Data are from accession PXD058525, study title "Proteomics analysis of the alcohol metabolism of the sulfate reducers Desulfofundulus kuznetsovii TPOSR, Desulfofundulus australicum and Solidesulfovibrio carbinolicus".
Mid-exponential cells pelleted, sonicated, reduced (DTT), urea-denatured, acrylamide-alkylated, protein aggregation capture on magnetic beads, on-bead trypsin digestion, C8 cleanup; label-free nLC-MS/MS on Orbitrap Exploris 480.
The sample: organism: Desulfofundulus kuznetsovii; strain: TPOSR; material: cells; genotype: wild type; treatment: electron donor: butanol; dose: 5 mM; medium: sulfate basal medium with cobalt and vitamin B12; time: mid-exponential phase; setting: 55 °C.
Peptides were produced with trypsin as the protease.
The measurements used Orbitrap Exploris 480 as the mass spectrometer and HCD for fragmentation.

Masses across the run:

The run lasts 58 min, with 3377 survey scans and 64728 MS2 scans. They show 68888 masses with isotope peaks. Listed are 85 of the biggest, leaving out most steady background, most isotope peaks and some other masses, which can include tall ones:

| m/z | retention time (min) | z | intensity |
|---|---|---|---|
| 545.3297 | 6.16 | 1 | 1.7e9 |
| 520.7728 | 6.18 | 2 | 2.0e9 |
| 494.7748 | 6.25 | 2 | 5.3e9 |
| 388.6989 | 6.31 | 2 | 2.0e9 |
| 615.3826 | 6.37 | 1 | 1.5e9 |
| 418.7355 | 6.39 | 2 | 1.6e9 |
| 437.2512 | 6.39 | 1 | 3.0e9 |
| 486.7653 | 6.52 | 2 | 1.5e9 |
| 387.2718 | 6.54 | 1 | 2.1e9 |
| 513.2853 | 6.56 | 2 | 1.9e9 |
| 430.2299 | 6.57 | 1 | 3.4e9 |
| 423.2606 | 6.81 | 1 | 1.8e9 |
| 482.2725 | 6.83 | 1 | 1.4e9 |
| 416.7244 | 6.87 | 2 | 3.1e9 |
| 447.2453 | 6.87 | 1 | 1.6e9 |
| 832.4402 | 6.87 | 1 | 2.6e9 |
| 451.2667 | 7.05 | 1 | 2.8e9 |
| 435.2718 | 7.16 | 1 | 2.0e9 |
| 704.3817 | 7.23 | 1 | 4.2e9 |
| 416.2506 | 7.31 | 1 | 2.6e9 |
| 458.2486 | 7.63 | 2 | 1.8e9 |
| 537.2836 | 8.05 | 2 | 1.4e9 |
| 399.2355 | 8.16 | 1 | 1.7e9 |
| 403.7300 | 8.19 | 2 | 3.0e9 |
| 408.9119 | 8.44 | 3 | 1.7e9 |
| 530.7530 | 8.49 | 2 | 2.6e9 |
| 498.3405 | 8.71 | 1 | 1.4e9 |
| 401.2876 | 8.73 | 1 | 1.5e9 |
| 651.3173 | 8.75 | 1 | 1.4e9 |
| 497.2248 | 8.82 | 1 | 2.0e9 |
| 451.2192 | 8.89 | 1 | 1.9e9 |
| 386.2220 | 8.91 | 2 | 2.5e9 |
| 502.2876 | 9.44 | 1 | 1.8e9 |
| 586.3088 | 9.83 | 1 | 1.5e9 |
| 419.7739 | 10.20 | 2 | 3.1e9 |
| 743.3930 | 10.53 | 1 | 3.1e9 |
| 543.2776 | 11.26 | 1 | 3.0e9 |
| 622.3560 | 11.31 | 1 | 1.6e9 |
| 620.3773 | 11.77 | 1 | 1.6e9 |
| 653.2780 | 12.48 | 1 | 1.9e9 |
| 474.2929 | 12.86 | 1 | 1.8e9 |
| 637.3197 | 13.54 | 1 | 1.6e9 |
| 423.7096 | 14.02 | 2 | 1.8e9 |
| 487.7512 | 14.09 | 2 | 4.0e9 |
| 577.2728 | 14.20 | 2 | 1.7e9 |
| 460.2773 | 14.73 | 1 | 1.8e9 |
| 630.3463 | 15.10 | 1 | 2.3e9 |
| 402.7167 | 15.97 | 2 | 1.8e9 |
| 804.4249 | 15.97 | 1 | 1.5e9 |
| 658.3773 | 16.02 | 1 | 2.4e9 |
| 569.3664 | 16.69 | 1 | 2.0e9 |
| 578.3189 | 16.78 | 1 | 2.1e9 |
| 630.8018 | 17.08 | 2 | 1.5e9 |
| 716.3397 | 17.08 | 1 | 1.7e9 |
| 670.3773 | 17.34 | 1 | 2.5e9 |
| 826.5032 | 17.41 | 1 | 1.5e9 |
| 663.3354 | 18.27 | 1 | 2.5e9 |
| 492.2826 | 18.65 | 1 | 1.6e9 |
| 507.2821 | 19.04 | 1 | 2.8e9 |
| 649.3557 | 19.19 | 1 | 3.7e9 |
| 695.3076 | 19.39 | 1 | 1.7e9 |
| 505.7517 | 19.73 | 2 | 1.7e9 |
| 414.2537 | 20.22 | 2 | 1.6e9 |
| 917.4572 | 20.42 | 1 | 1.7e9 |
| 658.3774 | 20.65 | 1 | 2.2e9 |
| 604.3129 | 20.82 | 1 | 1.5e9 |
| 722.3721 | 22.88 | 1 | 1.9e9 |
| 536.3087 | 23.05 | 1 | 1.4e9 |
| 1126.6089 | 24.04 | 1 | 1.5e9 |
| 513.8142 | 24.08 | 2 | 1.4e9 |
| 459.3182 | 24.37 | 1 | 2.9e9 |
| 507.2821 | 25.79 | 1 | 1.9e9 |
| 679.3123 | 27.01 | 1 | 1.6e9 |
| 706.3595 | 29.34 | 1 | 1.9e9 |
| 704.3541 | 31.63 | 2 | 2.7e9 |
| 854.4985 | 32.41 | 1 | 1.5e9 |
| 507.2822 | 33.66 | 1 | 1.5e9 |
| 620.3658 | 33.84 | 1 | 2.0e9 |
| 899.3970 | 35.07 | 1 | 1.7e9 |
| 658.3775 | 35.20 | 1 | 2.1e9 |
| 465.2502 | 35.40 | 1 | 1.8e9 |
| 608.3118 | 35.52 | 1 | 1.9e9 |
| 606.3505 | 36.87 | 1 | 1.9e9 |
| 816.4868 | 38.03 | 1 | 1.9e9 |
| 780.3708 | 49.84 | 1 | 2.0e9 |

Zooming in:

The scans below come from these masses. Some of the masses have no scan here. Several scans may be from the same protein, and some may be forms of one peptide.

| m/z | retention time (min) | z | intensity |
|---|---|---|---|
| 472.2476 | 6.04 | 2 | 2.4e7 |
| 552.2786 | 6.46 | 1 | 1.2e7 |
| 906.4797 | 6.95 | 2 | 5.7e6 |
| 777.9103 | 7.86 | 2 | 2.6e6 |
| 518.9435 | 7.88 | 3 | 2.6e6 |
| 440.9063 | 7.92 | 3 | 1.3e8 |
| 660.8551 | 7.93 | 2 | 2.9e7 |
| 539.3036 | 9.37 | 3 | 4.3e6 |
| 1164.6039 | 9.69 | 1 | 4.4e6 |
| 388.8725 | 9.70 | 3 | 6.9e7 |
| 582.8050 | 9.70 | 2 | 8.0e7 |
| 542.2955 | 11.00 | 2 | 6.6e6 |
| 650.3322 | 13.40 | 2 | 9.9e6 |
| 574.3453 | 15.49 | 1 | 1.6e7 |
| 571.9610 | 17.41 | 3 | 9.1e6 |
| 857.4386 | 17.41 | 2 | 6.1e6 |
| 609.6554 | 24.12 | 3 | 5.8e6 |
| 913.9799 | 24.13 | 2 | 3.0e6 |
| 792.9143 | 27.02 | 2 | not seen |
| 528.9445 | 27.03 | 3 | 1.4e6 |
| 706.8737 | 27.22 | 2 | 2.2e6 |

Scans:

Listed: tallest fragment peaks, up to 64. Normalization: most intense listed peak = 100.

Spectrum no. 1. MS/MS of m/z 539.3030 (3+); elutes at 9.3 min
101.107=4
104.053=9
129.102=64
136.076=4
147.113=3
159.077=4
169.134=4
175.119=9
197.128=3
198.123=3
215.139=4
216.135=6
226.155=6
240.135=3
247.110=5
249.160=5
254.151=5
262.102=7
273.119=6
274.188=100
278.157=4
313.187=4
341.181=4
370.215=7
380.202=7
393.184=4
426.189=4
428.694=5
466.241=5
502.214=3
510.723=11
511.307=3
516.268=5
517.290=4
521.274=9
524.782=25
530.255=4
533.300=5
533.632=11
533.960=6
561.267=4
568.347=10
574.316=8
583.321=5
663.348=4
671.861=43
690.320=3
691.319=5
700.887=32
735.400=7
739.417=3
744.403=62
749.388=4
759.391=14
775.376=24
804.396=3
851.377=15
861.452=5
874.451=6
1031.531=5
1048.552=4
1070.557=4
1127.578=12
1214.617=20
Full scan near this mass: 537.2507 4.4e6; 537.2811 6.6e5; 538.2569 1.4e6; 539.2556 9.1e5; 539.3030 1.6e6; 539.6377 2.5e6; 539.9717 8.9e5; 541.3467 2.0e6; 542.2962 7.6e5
Fragment matches: {"175.119": "y1 +R", "274.188": "y2 +V", "583.321": "y5 +PPD", "739.417": "y6 +R", "1048.552": "y9 +PPD", "524.782": "y9^2+", "574.316": "y10^2+ +V", "700.887": "y13^2+ +GPV", "744.403": "y14^2+ +S", "216.135": "b2 +KS", "568.347": "b6", "517.290": "b10^2+", "671.861": "b13^2+ +PPD", "1031.531": "y9-NH3", "516.268": "y9-NH3^2+", "735.400": "y14-H2O^2+", "198.123": "b2-H2O", "663.348": "b13-NH3^2+", "101.107": "a1", "533.300": "parent-H2O^3+", "533.632": "parent-NH3^3+", "169.134": "PV-CO internal", "197.128": "PV internal", "254.151": "GPV internal", "341.181": "SGPV internal", "466.241": "PPDR internal"}
Potential peptides:
1. KSGPVVPPDRPPDVR [almost certain, 99%]

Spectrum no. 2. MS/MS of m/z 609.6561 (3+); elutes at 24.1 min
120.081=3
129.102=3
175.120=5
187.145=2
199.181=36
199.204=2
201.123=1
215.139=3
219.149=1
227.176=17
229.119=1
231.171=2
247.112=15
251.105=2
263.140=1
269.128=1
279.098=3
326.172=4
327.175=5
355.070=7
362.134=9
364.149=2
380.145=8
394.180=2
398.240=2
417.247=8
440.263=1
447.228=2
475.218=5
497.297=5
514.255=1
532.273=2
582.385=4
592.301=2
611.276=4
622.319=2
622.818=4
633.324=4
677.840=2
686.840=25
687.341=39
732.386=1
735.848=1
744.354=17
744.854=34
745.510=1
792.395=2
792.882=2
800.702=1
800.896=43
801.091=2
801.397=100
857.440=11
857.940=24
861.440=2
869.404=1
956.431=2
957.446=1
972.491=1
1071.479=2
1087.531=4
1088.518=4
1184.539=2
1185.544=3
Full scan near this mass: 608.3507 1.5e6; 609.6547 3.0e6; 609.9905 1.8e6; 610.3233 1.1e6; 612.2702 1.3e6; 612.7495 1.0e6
Fragment matches: {"175.120": "y1 +R", "417.247": "y3 +IE", "532.273": "y4 +D", "633.324": "y5 +T", "732.386": "y6 +V", "861.440": "y7 +E", "1087.531": "y9 +PE", "622.319": "y10^2+ +R", "686.840": "y11^2+ +E", "744.354": "y12^2+ +D", "800.896": "y13^2+ +I", "857.440": "y14^2+ +L", "227.176": "b2 +LL", "677.840": "y11-H2O^2+", "735.848": "y12-NH3^2+", "199.181": "a2", "687.341": "y11^2+ iso1"}
Potential peptides:
1. LLIDERPEEVTDIER [almost certain, 99%]

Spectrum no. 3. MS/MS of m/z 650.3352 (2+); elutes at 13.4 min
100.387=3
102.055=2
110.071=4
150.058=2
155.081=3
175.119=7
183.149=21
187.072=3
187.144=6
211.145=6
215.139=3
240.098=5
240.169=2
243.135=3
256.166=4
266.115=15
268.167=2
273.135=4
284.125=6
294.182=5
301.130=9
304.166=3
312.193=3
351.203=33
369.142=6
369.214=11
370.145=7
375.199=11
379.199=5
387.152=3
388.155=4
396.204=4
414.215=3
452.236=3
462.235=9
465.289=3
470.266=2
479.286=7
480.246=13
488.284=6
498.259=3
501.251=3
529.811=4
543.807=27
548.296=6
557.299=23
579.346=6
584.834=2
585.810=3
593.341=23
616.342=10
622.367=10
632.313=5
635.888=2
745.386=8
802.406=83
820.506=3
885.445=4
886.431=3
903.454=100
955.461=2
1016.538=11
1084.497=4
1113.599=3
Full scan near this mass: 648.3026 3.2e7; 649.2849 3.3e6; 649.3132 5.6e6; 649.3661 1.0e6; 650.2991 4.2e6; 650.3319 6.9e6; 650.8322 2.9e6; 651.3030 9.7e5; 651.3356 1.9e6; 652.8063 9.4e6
Fragment matches: {"175.119": "y1 +R", "304.166": "y2 +E", "375.199": "y3 +A", "488.284": "y4 +I", "616.342": "y5 +Q", "745.386": "y6 +E", "802.406": "y7 +G", "903.454": "y8 +T", "1016.538": "y9 +I", "1113.599": "y10 +P", "557.299": "y10^2+", "585.810": "y11^2+ +G", "187.072": "b2 +EG", "284.125": "b3 +P", "498.259": "b5 +IT", "885.445": "y8-H2O", "886.431": "y8-NH3", "548.296": "y10-H2O^2+", "266.115": "b3-H2O", "379.199": "b4-H2O", "480.246": "b5-H2O", "102.055": "a1", "155.081": "GP internal", "183.149": "PI-CO internal", "187.144": "IT-CO internal", "211.145": "PI internal", "215.139": "IT internal", "268.167": "GPI internal", "294.182": "PIT-H2O internal", "312.193": "PIT internal", "369.214": "GPIT internal"}
Potential peptides:
1. EGPITGEQIAER [almost certain, 99%]

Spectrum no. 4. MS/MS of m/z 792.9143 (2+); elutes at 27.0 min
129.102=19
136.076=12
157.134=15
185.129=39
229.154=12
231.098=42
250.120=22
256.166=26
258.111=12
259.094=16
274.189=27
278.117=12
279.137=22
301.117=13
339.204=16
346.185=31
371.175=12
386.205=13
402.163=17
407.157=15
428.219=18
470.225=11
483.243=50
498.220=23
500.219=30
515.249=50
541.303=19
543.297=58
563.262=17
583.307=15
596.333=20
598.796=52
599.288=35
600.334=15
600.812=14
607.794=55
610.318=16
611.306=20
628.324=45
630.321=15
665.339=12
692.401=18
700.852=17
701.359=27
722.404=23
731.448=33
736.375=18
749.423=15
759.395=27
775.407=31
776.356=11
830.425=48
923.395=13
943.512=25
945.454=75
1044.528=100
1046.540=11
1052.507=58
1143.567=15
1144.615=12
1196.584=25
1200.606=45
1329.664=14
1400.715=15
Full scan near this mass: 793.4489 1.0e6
Fragment matches: {"346.185": "y4", "483.243": "y5 +H", "596.333": "y6 +I", "759.395": "y7 +Y", "830.425": "y8 +A", "945.454": "y9 +D", "1044.528": "y10 +V", "1200.606": "y12 +GV", "600.812": "y12^2+", "1329.664": "y13 +E", "665.339": "y13^2+", "1400.715": "y14 +A", "700.852": "y14^2+", "736.375": "y15^2+ +A", "185.129": "b2 +IA", "256.166": "b3 +A", "541.303": "b6 +EGV", "157.134": "a2", "258.111": "AEG internal", "136.076": "Imm-Y", "701.359": "y14^2+ iso1"}
Potential peptides:
1. IAAEGVVDAYIHGGGR [almost certain, 99%]

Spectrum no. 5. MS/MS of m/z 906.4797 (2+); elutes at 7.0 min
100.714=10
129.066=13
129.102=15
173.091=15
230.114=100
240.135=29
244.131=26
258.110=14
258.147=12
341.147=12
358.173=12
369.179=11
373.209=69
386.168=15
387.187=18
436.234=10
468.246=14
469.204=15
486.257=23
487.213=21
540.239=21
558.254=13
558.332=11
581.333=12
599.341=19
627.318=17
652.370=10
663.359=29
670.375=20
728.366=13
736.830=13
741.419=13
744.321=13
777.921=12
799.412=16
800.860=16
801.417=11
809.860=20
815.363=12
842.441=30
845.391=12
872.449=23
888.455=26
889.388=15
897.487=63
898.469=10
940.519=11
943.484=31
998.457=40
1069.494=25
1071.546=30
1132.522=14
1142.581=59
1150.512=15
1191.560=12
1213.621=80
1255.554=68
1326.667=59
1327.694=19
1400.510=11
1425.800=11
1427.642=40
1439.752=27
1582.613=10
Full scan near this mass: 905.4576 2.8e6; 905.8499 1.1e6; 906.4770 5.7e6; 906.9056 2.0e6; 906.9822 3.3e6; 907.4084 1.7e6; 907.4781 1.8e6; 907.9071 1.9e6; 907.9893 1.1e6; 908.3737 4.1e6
Fragment matches: {"373.209": "y3 +PEK", "558.332": "y5 +GK", "801.417": "y7 +NE", "872.449": "y8 +A", "943.484": "y9 +A", "1071.546": "y10 +Q", "1142.581": "y11 +A", "1213.621": "y12 +A", "777.921": "y15^2+ +EVL", "258.147": "b2 +EK", "387.187": "b3 +E", "486.257": "b4 +V", "599.341": "b5 +L", "670.375": "b6 +A", "741.419": "b7 +A", "940.519": "b9 +QA", "1439.752": "b14", "129.102": "y1-H2O", "240.135": "b2-H2O", "369.179": "b3-H2O", "468.246": "b4-H2O", "581.333": "b5-H2O", "652.370": "b6-H2O", "897.487": "parent-H2O^2+", "386.168": "AANE internal"}
Potential peptides:
1. EKEVLAAQAANEGKPEK [almost certain, 99%]

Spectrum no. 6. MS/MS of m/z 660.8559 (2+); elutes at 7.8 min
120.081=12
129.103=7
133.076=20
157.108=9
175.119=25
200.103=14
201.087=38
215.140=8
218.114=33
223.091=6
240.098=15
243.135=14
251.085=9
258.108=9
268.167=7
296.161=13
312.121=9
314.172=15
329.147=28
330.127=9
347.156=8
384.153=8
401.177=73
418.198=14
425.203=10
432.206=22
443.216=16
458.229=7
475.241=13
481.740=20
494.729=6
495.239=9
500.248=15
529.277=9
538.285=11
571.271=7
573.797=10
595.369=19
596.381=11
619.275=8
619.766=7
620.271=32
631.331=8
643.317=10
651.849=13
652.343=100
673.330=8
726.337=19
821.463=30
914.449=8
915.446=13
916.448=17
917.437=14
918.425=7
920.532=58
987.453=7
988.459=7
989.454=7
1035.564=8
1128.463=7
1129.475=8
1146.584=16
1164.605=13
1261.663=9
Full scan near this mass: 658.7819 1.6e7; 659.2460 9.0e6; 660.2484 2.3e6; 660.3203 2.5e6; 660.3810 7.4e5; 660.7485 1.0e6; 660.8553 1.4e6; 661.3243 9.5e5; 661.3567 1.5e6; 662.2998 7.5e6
Fragment matches: {"175.119": "y1 +R", "595.369": "y5", "821.463": "y7 +PE", "920.532": "y8 +V", "1035.564": "y9 +D", "1164.605": "y10 +E", "401.177": "b3 +RED", "500.248": "b4 +V", "726.337": "b6 +PE", "432.206": "b7^2+ +H", "481.740": "b8^2+ +V", "538.285": "b9^2+ +I", "1146.584": "b10 +A", "573.797": "b10^2+", "157.108": "y1-H2O", "384.153": "b3-NH3", "529.277": "b9-H2O^2+", "651.849": "parent-H2O^2+", "652.343": "parent-NH3^2+"}
Potential peptides:
1. REDVPEHVIAR [almost certain, 99%]

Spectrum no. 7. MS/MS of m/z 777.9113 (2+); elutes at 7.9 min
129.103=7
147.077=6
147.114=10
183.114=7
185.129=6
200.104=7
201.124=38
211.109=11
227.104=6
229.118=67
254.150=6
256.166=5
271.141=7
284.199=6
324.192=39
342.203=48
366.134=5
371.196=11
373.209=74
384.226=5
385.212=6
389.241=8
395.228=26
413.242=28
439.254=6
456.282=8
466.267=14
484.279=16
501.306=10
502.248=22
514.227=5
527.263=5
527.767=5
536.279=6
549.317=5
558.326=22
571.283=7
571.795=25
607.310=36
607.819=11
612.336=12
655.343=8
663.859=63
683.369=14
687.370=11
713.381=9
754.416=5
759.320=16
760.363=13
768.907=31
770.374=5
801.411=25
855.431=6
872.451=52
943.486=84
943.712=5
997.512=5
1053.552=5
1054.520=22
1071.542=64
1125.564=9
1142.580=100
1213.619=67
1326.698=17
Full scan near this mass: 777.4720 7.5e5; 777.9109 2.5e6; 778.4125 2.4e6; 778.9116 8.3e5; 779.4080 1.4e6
Relative to scan 5, this peptide measures about 257.14 Da lighter. Recurring here: that scan's y3, y5, y7, y8, y9, y10, y11 and y12. Shifted by that mass: that scan's b4 to 229.118 (b2 here), b5 to 342.203 (b3 here), b6 to 413.242 (b4 here), b7 to 484.279 (b5 here), b9 to 683.369 (b7 here).
Fragment matches: {"147.114": "y1 +K", "373.209": "y3 +PE", "501.306": "y4 +K", "558.326": "y5 +G", "687.370": "y6 +E", "801.411": "y7 +N", "872.451": "y8 +A", "943.486": "y9 +A", "1071.542": "y10 +Q", "536.279": "y10^2+", "1142.580": "y11 +A", "571.795": "y11^2+", "1213.619": "y12 +A", "607.310": "y12^2+", "1326.698": "y13 +L", "663.859": "y13^2+", "713.381": "y14^2+ +V", "229.118": "b2 +EV", "342.203": "b3 +L", "413.242": "b4 +A", "484.279": "b5 +A", "612.336": "b6 +Q", "683.369": "b7 +A", "754.416": "b8 +A", "997.512": "b10 +NE", "1054.520": "b11 +G", "129.103": "y1-H2O", "855.431": "y8-NH3", "1053.552": "y10-H2O", "527.263": "y10-H2O^2+", "527.767": "y10-NH3^2+", "1125.564": "y11-NH3", "655.343": "y13-NH3^2+", "211.109": "b2-H2O", "324.192": "b3-H2O", "395.228": "b4-H2O", "466.267": "b5-H2O", "201.124": "a2", "456.282": "a5", "768.907": "parent-H2O^2+", "185.129": "LA internal", "200.104": "AQ internal", "227.104": "PE internal", "256.166": "LAA internal", "271.141": "AAQ internal", "284.199": "VLA internal", "384.226": "LAAQ internal"}
Potential peptides:
1. EVLAAQAANEGKPEK [almost certain, 99%]

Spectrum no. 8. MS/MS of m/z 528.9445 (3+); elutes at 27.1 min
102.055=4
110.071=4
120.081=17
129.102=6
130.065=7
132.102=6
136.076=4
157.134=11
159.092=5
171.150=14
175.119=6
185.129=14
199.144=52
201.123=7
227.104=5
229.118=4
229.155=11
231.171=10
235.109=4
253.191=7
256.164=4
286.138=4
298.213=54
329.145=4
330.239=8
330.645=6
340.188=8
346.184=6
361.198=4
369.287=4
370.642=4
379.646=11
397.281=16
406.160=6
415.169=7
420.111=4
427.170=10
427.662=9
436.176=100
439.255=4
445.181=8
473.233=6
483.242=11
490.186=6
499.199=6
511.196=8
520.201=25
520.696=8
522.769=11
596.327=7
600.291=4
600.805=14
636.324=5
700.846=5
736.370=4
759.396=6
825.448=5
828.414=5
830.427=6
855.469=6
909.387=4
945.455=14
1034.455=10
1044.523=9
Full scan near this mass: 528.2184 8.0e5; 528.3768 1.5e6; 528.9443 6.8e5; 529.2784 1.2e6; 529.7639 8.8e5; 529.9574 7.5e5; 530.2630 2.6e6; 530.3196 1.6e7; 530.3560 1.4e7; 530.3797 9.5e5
Same neutral mass as scan 4, in a different charge state and at about the same time. Shared peaks include scan 4's y6, y7, y8, y9, y10, y12^2+, y14^2+ and y15^2+.
Fragment matches: {"175.119": "y1 +R", "346.184": "y4 +GGG", "483.242": "y5 +H", "596.327": "y6 +I", "759.396": "y7 +Y", "830.427": "y8 +A", "945.455": "y9 +D", "473.233": "y9^2+", "1044.523": "y10 +V", "522.769": "y10^2+", "600.805": "y12^2+ +GV", "700.846": "y14^2+ +AE", "736.370": "y15^2+ +A", "185.129": "b2 +IA", "256.164": "b3 +A", "157.134": "a2", "286.138": "EGV internal", "329.145": "AAEG internal", "102.055": "Imm-E", "110.071": "Imm-H", "136.076": "Imm-Y"}
Potential peptides:
1. IAAEGVVDAYIHGGGR [almost certain, 99%]

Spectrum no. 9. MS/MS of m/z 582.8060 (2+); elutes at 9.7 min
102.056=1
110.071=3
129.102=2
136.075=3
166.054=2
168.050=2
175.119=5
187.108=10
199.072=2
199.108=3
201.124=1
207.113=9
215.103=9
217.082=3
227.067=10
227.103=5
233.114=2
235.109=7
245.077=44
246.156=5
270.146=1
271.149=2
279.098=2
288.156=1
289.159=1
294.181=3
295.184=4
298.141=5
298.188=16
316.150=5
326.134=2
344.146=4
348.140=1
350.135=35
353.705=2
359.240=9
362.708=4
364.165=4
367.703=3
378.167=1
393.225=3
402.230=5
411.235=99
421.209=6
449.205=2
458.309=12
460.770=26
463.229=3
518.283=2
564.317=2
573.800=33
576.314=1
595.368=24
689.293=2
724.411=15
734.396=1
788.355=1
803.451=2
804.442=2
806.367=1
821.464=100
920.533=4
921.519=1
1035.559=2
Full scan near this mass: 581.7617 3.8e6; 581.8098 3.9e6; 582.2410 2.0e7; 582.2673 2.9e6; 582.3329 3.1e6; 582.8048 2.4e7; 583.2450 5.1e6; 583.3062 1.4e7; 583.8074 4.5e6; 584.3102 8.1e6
Compared with scan 6, this peptide measures about 156.10 Da lighter. Recurring here: scan 6's y1, y5, y7, y8 and y9. Moved by the same mass: scan 6's b3 to 245.077 (b2 here), b4 to 344.146 (b3 here).
Fragment matches: {"175.119": "y1 +R", "246.156": "y2 +A", "359.240": "y3 +I", "458.309": "y4 +V", "595.368": "y5 +H", "298.188": "y5^2+", "724.411": "y6 +E", "362.708": "y6^2+", "821.464": "y7 +P", "411.235": "y7^2+", "920.533": "y8 +V", "460.770": "y8^2+", "1035.559": "y9 +D", "518.283": "y9^2+", "245.077": "b2 +ED", "344.146": "b3 +V", "806.367": "b7", "353.705": "y6-H2O^2+", "803.451": "y7-H2O", "804.442": "y7-NH3", "402.230": "y7-H2O^2+", "227.067": "b2-H2O", "326.134": "b3-H2O", "689.293": "b6-H2O", "788.355": "b7-H2O", "102.056": "a1", "217.082": "a2", "316.150": "a3", "573.800": "parent-H2O^2+", "187.108": "DV-CO internal", "199.108": "PE-CO internal", "215.103": "DV internal", "227.103": "PE internal", "463.229": "VPEH internal", "576.314": "PEHVI internal", "110.071": "Imm-H"}
Potential peptides:
1. EDVPEHVIAR [almost certain, 99%]

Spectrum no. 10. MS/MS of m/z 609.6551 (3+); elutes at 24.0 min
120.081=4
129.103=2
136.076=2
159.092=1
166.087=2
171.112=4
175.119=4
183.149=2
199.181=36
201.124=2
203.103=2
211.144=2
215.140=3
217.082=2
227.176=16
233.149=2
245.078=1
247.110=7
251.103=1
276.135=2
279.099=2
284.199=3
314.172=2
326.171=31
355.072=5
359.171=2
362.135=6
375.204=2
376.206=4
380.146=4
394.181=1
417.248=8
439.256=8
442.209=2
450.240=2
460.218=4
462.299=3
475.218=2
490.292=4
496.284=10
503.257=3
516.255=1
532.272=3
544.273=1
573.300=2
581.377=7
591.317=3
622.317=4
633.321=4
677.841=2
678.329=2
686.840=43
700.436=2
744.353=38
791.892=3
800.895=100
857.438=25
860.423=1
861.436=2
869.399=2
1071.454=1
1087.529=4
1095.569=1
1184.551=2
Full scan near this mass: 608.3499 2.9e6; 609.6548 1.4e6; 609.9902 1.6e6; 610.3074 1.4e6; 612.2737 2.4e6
The same precursor as scan 2 and at about the same time. Shared peaks include that scan's y5, y7, y9, y10^2+, y11^2+, y12^2+, y13^2+ and y14^2+.
Fragment matches: {"175.119": "y1 +R", "417.248": "y3 +IE", "532.272": "y4 +D", "633.321": "y5 +T", "861.436": "y7 +EV", "1087.529": "y9 +PE", "544.273": "y9^2+", "622.317": "y10^2+ +R", "686.840": "y11^2+ +E", "744.353": "y12^2+ +D", "800.895": "y13^2+ +I", "857.438": "y14^2+ +L", "227.176": "b2 +LL", "1095.569": "b9", "677.841": "y11-H2O^2+", "678.329": "y11-NH3^2+", "791.892": "y13-H2O^2+", "199.181": "a2", "201.124": "VT internal", "217.082": "TD internal", "245.078": "DE internal"}
Potential peptides:
1. LLIDERPEEVTDIER [almost certain, 99%]

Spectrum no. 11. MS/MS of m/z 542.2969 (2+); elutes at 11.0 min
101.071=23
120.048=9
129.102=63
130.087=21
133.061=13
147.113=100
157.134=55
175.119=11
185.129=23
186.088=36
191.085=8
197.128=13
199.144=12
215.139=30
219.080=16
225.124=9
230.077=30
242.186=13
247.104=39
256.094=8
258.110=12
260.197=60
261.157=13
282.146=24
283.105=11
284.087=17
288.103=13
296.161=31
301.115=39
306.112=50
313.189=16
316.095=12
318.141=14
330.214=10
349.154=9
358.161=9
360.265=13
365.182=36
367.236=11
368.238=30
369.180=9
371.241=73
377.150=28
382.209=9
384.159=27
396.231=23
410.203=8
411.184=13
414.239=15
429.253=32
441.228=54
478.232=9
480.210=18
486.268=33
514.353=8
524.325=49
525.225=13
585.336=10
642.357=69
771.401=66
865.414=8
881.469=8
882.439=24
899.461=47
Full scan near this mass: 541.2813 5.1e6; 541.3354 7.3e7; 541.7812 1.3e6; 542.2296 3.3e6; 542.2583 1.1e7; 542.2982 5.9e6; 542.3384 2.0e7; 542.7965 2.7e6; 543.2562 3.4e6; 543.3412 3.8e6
Fragment matches: {"175.119": "y1 +R", "371.241": "y3 +PV", "486.268": "y4 +D", "585.336": "y5 +V", "642.357": "y6 +G", "771.401": "y7 +E", "899.461": "y8 +Q", "185.129": "b2 +AI", "313.189": "b3 +Q", "882.439": "y8-NH3", "441.228": "y8-H2O^2+", "296.161": "b3-NH3", "157.134": "a2", "369.180": "GVDP internal", "101.071": "Imm-Q"}
Potential peptides:
1. AIQEGVDPVR [almost certain, 99%]

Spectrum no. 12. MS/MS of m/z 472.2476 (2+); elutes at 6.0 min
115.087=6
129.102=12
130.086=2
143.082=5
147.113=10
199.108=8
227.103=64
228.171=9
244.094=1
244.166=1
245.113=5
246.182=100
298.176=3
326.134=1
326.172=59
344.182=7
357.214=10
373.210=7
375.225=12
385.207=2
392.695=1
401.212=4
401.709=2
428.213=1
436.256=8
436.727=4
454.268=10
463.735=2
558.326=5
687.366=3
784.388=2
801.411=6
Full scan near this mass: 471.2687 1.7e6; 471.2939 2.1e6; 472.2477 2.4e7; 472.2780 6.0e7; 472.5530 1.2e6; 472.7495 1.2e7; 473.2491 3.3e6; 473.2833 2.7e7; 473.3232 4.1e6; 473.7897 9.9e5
Against scan 7, the neutral mass is about 611.33 Da lighter. Shared peaks include scan 7's y1, y3, y5, y6 and y7.
Fragment matches: {"147.113": "y1 +K", "373.210": "y3 +PE", "558.326": "y5 +GK", "687.366": "y6 +E", "344.182": "y6^2+", "801.411": "y7 +N", "401.212": "y7^2+", "436.727": "y8^2+ +A", "143.082": "b2 +AA", "129.102": "y1-H2O", "130.086": "y1-NH3", "784.388": "y7-NH3", "392.695": "y7-NH3^2+", "428.213": "y8-NH3^2+", "115.087": "a2", "463.735": "parent-NH3^2+"}
Potential peptides:
1. AANEGKPEK [almost certain, 99%]

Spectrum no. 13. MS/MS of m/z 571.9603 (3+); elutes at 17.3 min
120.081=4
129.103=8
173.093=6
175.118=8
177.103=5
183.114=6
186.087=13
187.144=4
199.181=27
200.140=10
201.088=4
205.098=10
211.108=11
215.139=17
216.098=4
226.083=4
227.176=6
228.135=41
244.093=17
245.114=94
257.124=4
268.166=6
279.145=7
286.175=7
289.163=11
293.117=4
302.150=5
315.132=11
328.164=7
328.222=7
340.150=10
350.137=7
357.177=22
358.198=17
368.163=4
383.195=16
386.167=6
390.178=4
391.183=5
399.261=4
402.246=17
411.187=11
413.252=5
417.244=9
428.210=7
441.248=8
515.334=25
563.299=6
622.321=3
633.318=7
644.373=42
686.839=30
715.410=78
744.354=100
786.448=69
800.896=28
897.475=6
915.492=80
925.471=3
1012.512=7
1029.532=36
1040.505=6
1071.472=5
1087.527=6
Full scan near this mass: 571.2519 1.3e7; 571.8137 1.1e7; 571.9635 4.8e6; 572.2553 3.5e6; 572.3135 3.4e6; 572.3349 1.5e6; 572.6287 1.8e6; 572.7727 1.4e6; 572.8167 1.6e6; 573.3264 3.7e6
Against scan 10, the neutral mass is about 113.08 Da lighter. The peaks in common include scan 10's y1, y3, y5, y9, y10^2+, y11^2+, y12^2+ and y13^2+.
Fragment matches: {"175.118": "y1 +R", "417.244": "y3 +IE", "633.318": "y5 +TD", "1087.527": "y9", "622.321": "y10^2+ +R", "686.839": "y11^2+ +E", "744.354": "y12^2+ +D", "800.896": "y13^2+ +I", "227.176": "b2 +LI", "199.181": "a2"}
Potential peptides:
1. LIDERPEEVTDIER [almost certain, 99%]

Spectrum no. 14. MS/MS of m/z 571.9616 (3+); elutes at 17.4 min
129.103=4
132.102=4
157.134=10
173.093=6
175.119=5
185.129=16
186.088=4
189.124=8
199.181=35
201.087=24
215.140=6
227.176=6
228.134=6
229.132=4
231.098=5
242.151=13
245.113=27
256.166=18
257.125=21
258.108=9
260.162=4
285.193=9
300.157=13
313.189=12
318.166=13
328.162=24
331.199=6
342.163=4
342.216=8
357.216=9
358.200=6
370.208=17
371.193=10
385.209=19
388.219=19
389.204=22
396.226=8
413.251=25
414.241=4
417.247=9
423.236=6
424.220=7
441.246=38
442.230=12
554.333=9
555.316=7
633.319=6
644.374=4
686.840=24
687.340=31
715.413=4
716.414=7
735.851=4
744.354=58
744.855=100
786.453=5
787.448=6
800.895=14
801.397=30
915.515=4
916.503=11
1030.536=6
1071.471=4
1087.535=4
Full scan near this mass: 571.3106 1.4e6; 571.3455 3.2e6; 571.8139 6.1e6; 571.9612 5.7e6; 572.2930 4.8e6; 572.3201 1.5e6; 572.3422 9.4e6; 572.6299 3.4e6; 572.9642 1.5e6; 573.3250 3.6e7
The same precursor as scan 13 and at about the same time. Shared peaks include that scan's b2, y1, y3, y5, y9, y11^2+, y12^2+ and y13^2+.
Fragment matches: {"175.119": "y1 +R", "417.247": "y3 +IE", "633.319": "y5 +TD", "1087.535": "y9", "686.840": "y11^2+ +ER", "744.354": "y12^2+ +D", "800.895": "y13^2+ +I", "227.176": "b2 +LI", "199.181": "a2", "687.340": "y11^2+ iso1", "744.855": "y12^2+ iso1"}
Potential peptides:
1. LIDERPEEVTDIER [almost certain, 99%]

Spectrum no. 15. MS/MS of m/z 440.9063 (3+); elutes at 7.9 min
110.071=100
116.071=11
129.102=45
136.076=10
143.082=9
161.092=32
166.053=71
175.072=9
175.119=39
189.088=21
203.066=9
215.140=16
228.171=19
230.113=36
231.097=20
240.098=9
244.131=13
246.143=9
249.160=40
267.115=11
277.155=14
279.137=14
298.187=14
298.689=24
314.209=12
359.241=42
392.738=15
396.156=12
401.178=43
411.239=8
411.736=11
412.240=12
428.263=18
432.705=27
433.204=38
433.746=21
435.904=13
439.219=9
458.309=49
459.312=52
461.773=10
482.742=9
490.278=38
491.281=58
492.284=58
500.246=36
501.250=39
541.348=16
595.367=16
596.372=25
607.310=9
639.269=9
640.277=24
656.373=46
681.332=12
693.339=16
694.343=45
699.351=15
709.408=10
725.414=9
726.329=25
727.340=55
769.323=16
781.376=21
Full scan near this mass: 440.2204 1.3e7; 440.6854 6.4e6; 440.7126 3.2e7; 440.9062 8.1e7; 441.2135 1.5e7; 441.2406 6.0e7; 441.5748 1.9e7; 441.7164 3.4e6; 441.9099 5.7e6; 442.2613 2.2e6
Same neutral mass as scan 6, in a different charge state and at about the same time. Shared peaks include scan 6's b3, b4, y1 and y5.
Fragment matches: {"175.119": "y1 +R", "359.241": "y3 +IA", "458.309": "y4 +V", "595.367": "y5 +H", "298.187": "y5^2+", "411.239": "y7^2+ +PE", "401.178": "b3 +RED", "500.246": "b4 +V", "110.071": "Imm-H"}
Potential peptides:
1. REDVPEHVIAR [almost certain, 99%]

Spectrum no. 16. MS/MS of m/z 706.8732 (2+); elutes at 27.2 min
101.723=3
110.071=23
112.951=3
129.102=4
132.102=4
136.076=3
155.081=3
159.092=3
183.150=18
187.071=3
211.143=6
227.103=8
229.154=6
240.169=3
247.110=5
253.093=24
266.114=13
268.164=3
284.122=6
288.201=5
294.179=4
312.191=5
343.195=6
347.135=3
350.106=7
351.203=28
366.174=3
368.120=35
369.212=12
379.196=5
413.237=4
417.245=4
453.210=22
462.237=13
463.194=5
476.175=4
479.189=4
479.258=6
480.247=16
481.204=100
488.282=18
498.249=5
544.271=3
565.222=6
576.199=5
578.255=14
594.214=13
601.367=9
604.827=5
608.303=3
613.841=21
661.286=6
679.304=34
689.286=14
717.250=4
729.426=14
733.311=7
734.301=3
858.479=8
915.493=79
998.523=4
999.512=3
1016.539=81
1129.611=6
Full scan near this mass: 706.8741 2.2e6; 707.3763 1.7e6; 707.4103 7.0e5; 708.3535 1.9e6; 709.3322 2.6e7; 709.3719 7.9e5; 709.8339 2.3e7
Against scan 3, the neutral mass is about 113.08 Da heavier. Shared peaks include that scan's b2, b3 and b5. Shifted by that mass: that scan's y1 to 288.201 (y2 here), y2 to 417.245 (y3 here), y3 to 488.282 (y4 here), y4 to 601.367 (y5 here), y5 to 729.426 (y6 here).
Fragment matches: {"132.102": "y1 +L", "288.201": "y2 +R", "417.245": "y3 +E", "488.282": "y4 +A", "601.367": "y5 +I", "729.426": "y6 +Q", "858.479": "y7 +E", "915.493": "y8 +G", "1016.539": "y9 +T", "1129.611": "y10 +I", "613.841": "y11^2+ +P", "187.071": "b2 +EG", "284.122": "b3 +P", "498.249": "b5 +IT", "998.523": "y9-H2O", "999.512": "y9-NH3", "604.827": "y11-H2O^2+", "266.114": "b3-H2O", "379.196": "b4-H2O", "480.247": "b5-H2O", "268.164": "GPI internal", "294.179": "PIT-H2O internal", "312.191": "PIT internal", "369.212": "GPIT internal"}
Potential peptides:
1. EGPITGEQIAERL [almost certain, 99%]

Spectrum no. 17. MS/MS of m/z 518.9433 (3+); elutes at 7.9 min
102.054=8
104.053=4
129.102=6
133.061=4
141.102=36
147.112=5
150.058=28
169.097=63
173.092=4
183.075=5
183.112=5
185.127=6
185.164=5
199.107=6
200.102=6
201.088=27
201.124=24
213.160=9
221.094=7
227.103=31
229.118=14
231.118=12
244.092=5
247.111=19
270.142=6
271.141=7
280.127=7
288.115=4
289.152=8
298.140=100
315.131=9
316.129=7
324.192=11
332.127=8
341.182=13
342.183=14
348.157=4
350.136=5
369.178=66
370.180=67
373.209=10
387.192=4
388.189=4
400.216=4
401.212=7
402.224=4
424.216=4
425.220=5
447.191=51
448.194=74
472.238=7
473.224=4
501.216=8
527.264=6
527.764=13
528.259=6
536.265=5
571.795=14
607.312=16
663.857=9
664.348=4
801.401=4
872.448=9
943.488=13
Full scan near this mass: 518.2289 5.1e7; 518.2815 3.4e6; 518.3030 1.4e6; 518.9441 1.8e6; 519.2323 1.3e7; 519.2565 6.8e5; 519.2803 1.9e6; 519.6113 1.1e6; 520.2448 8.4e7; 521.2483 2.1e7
The same neutral mass as scan 7, in a different charge state and at about the same time. The peaks in common include scan 7's y1, y3, y7, y8, y9, y11^2+, y12^2+ and y13^2+.
Fragment matches: {"147.112": "y1 +K", "373.209": "y3 +PE", "801.401": "y7", "401.212": "y7^2+", "872.448": "y8 +A", "943.488": "y9 +A", "472.238": "y9^2+", "536.265": "y10^2+ +Q", "571.795": "y11^2+ +A", "607.312": "y12^2+ +A", "663.857": "y13^2+ +L", "229.118": "b2 +EV", "129.102": "y1-H2O", "527.264": "y10-H2O^2+", "527.764": "y10-NH3^2+", "324.192": "b3-H2O", "102.054": "a1", "201.124": "a2"}
Potential peptides:
1. EVLAAQAANEGKPEK [almost certain, 99%]

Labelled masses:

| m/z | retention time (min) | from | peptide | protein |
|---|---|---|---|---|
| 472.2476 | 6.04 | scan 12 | AANEGKPEK | tsf |
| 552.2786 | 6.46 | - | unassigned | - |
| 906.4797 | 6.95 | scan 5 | EKEVLAAQAANEGKPEK | tsf |
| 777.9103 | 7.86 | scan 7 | EVLAAQAANEGKPEK | tsf |
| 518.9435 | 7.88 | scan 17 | EVLAAQAANEGKPEK | tsf |
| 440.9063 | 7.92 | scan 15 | REDVPEHVIAR | tsf |
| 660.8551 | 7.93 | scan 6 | REDVPEHVIAR | tsf |
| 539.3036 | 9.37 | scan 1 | KSGPVVPPDRPPDVR | rho |
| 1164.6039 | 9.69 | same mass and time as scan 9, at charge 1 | EDVPEHVIAR | tsf |
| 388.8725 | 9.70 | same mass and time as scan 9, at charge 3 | EDVPEHVIAR | tsf |
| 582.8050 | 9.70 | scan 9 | EDVPEHVIAR | tsf |
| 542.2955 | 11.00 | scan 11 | AIQEGVDPVR | ade |
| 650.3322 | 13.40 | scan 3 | EGPITGEQIAER | CBS domain-containing protein (A0A1M6A5Q1) |
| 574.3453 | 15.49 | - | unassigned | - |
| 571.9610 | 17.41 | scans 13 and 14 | LIDERPEEVTDIER | rho |
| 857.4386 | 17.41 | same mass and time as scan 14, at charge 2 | LIDERPEEVTDIER | rho |
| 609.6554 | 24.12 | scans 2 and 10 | LLIDERPEEVTDIER | rho |
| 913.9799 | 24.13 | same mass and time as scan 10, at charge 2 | LLIDERPEEVTDIER | rho |
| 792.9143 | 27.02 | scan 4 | IAAEGVVDAYIHGGGR | tsf |
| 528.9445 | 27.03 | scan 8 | IAAEGVVDAYIHGGGR | tsf |
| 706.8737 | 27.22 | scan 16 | EGPITGEQIAERL | CBS domain-containing protein (A0A1M6A5Q1) |

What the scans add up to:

- Scans 1, 2, 10, 13 and 14: 3 peptides of Transcription termination factor Rho (rho, A0A1M6KCL8, Desulfofundulus thermosubterraneus). These scans cover residues 192-206 and 406-420 of its 428 residues.
- Scans 3 and 16: 2 peptides of CBS domain-containing protein (SAMN02745219_00019, A0A1M6A5Q1, Desulfofundulus thermosubterraneus). These scans cover residues 17-29 of its 212 residues.
- Scans 4, 5, 6, 7, 8, 9, 12, 15 and 17: 6 peptides of Elongation factor Ts (tsf, A0A1M6B2X9, Desulfofundulus thermosubterraneus). These scans cover residues 56-71 and 112-139 of its 217 residues.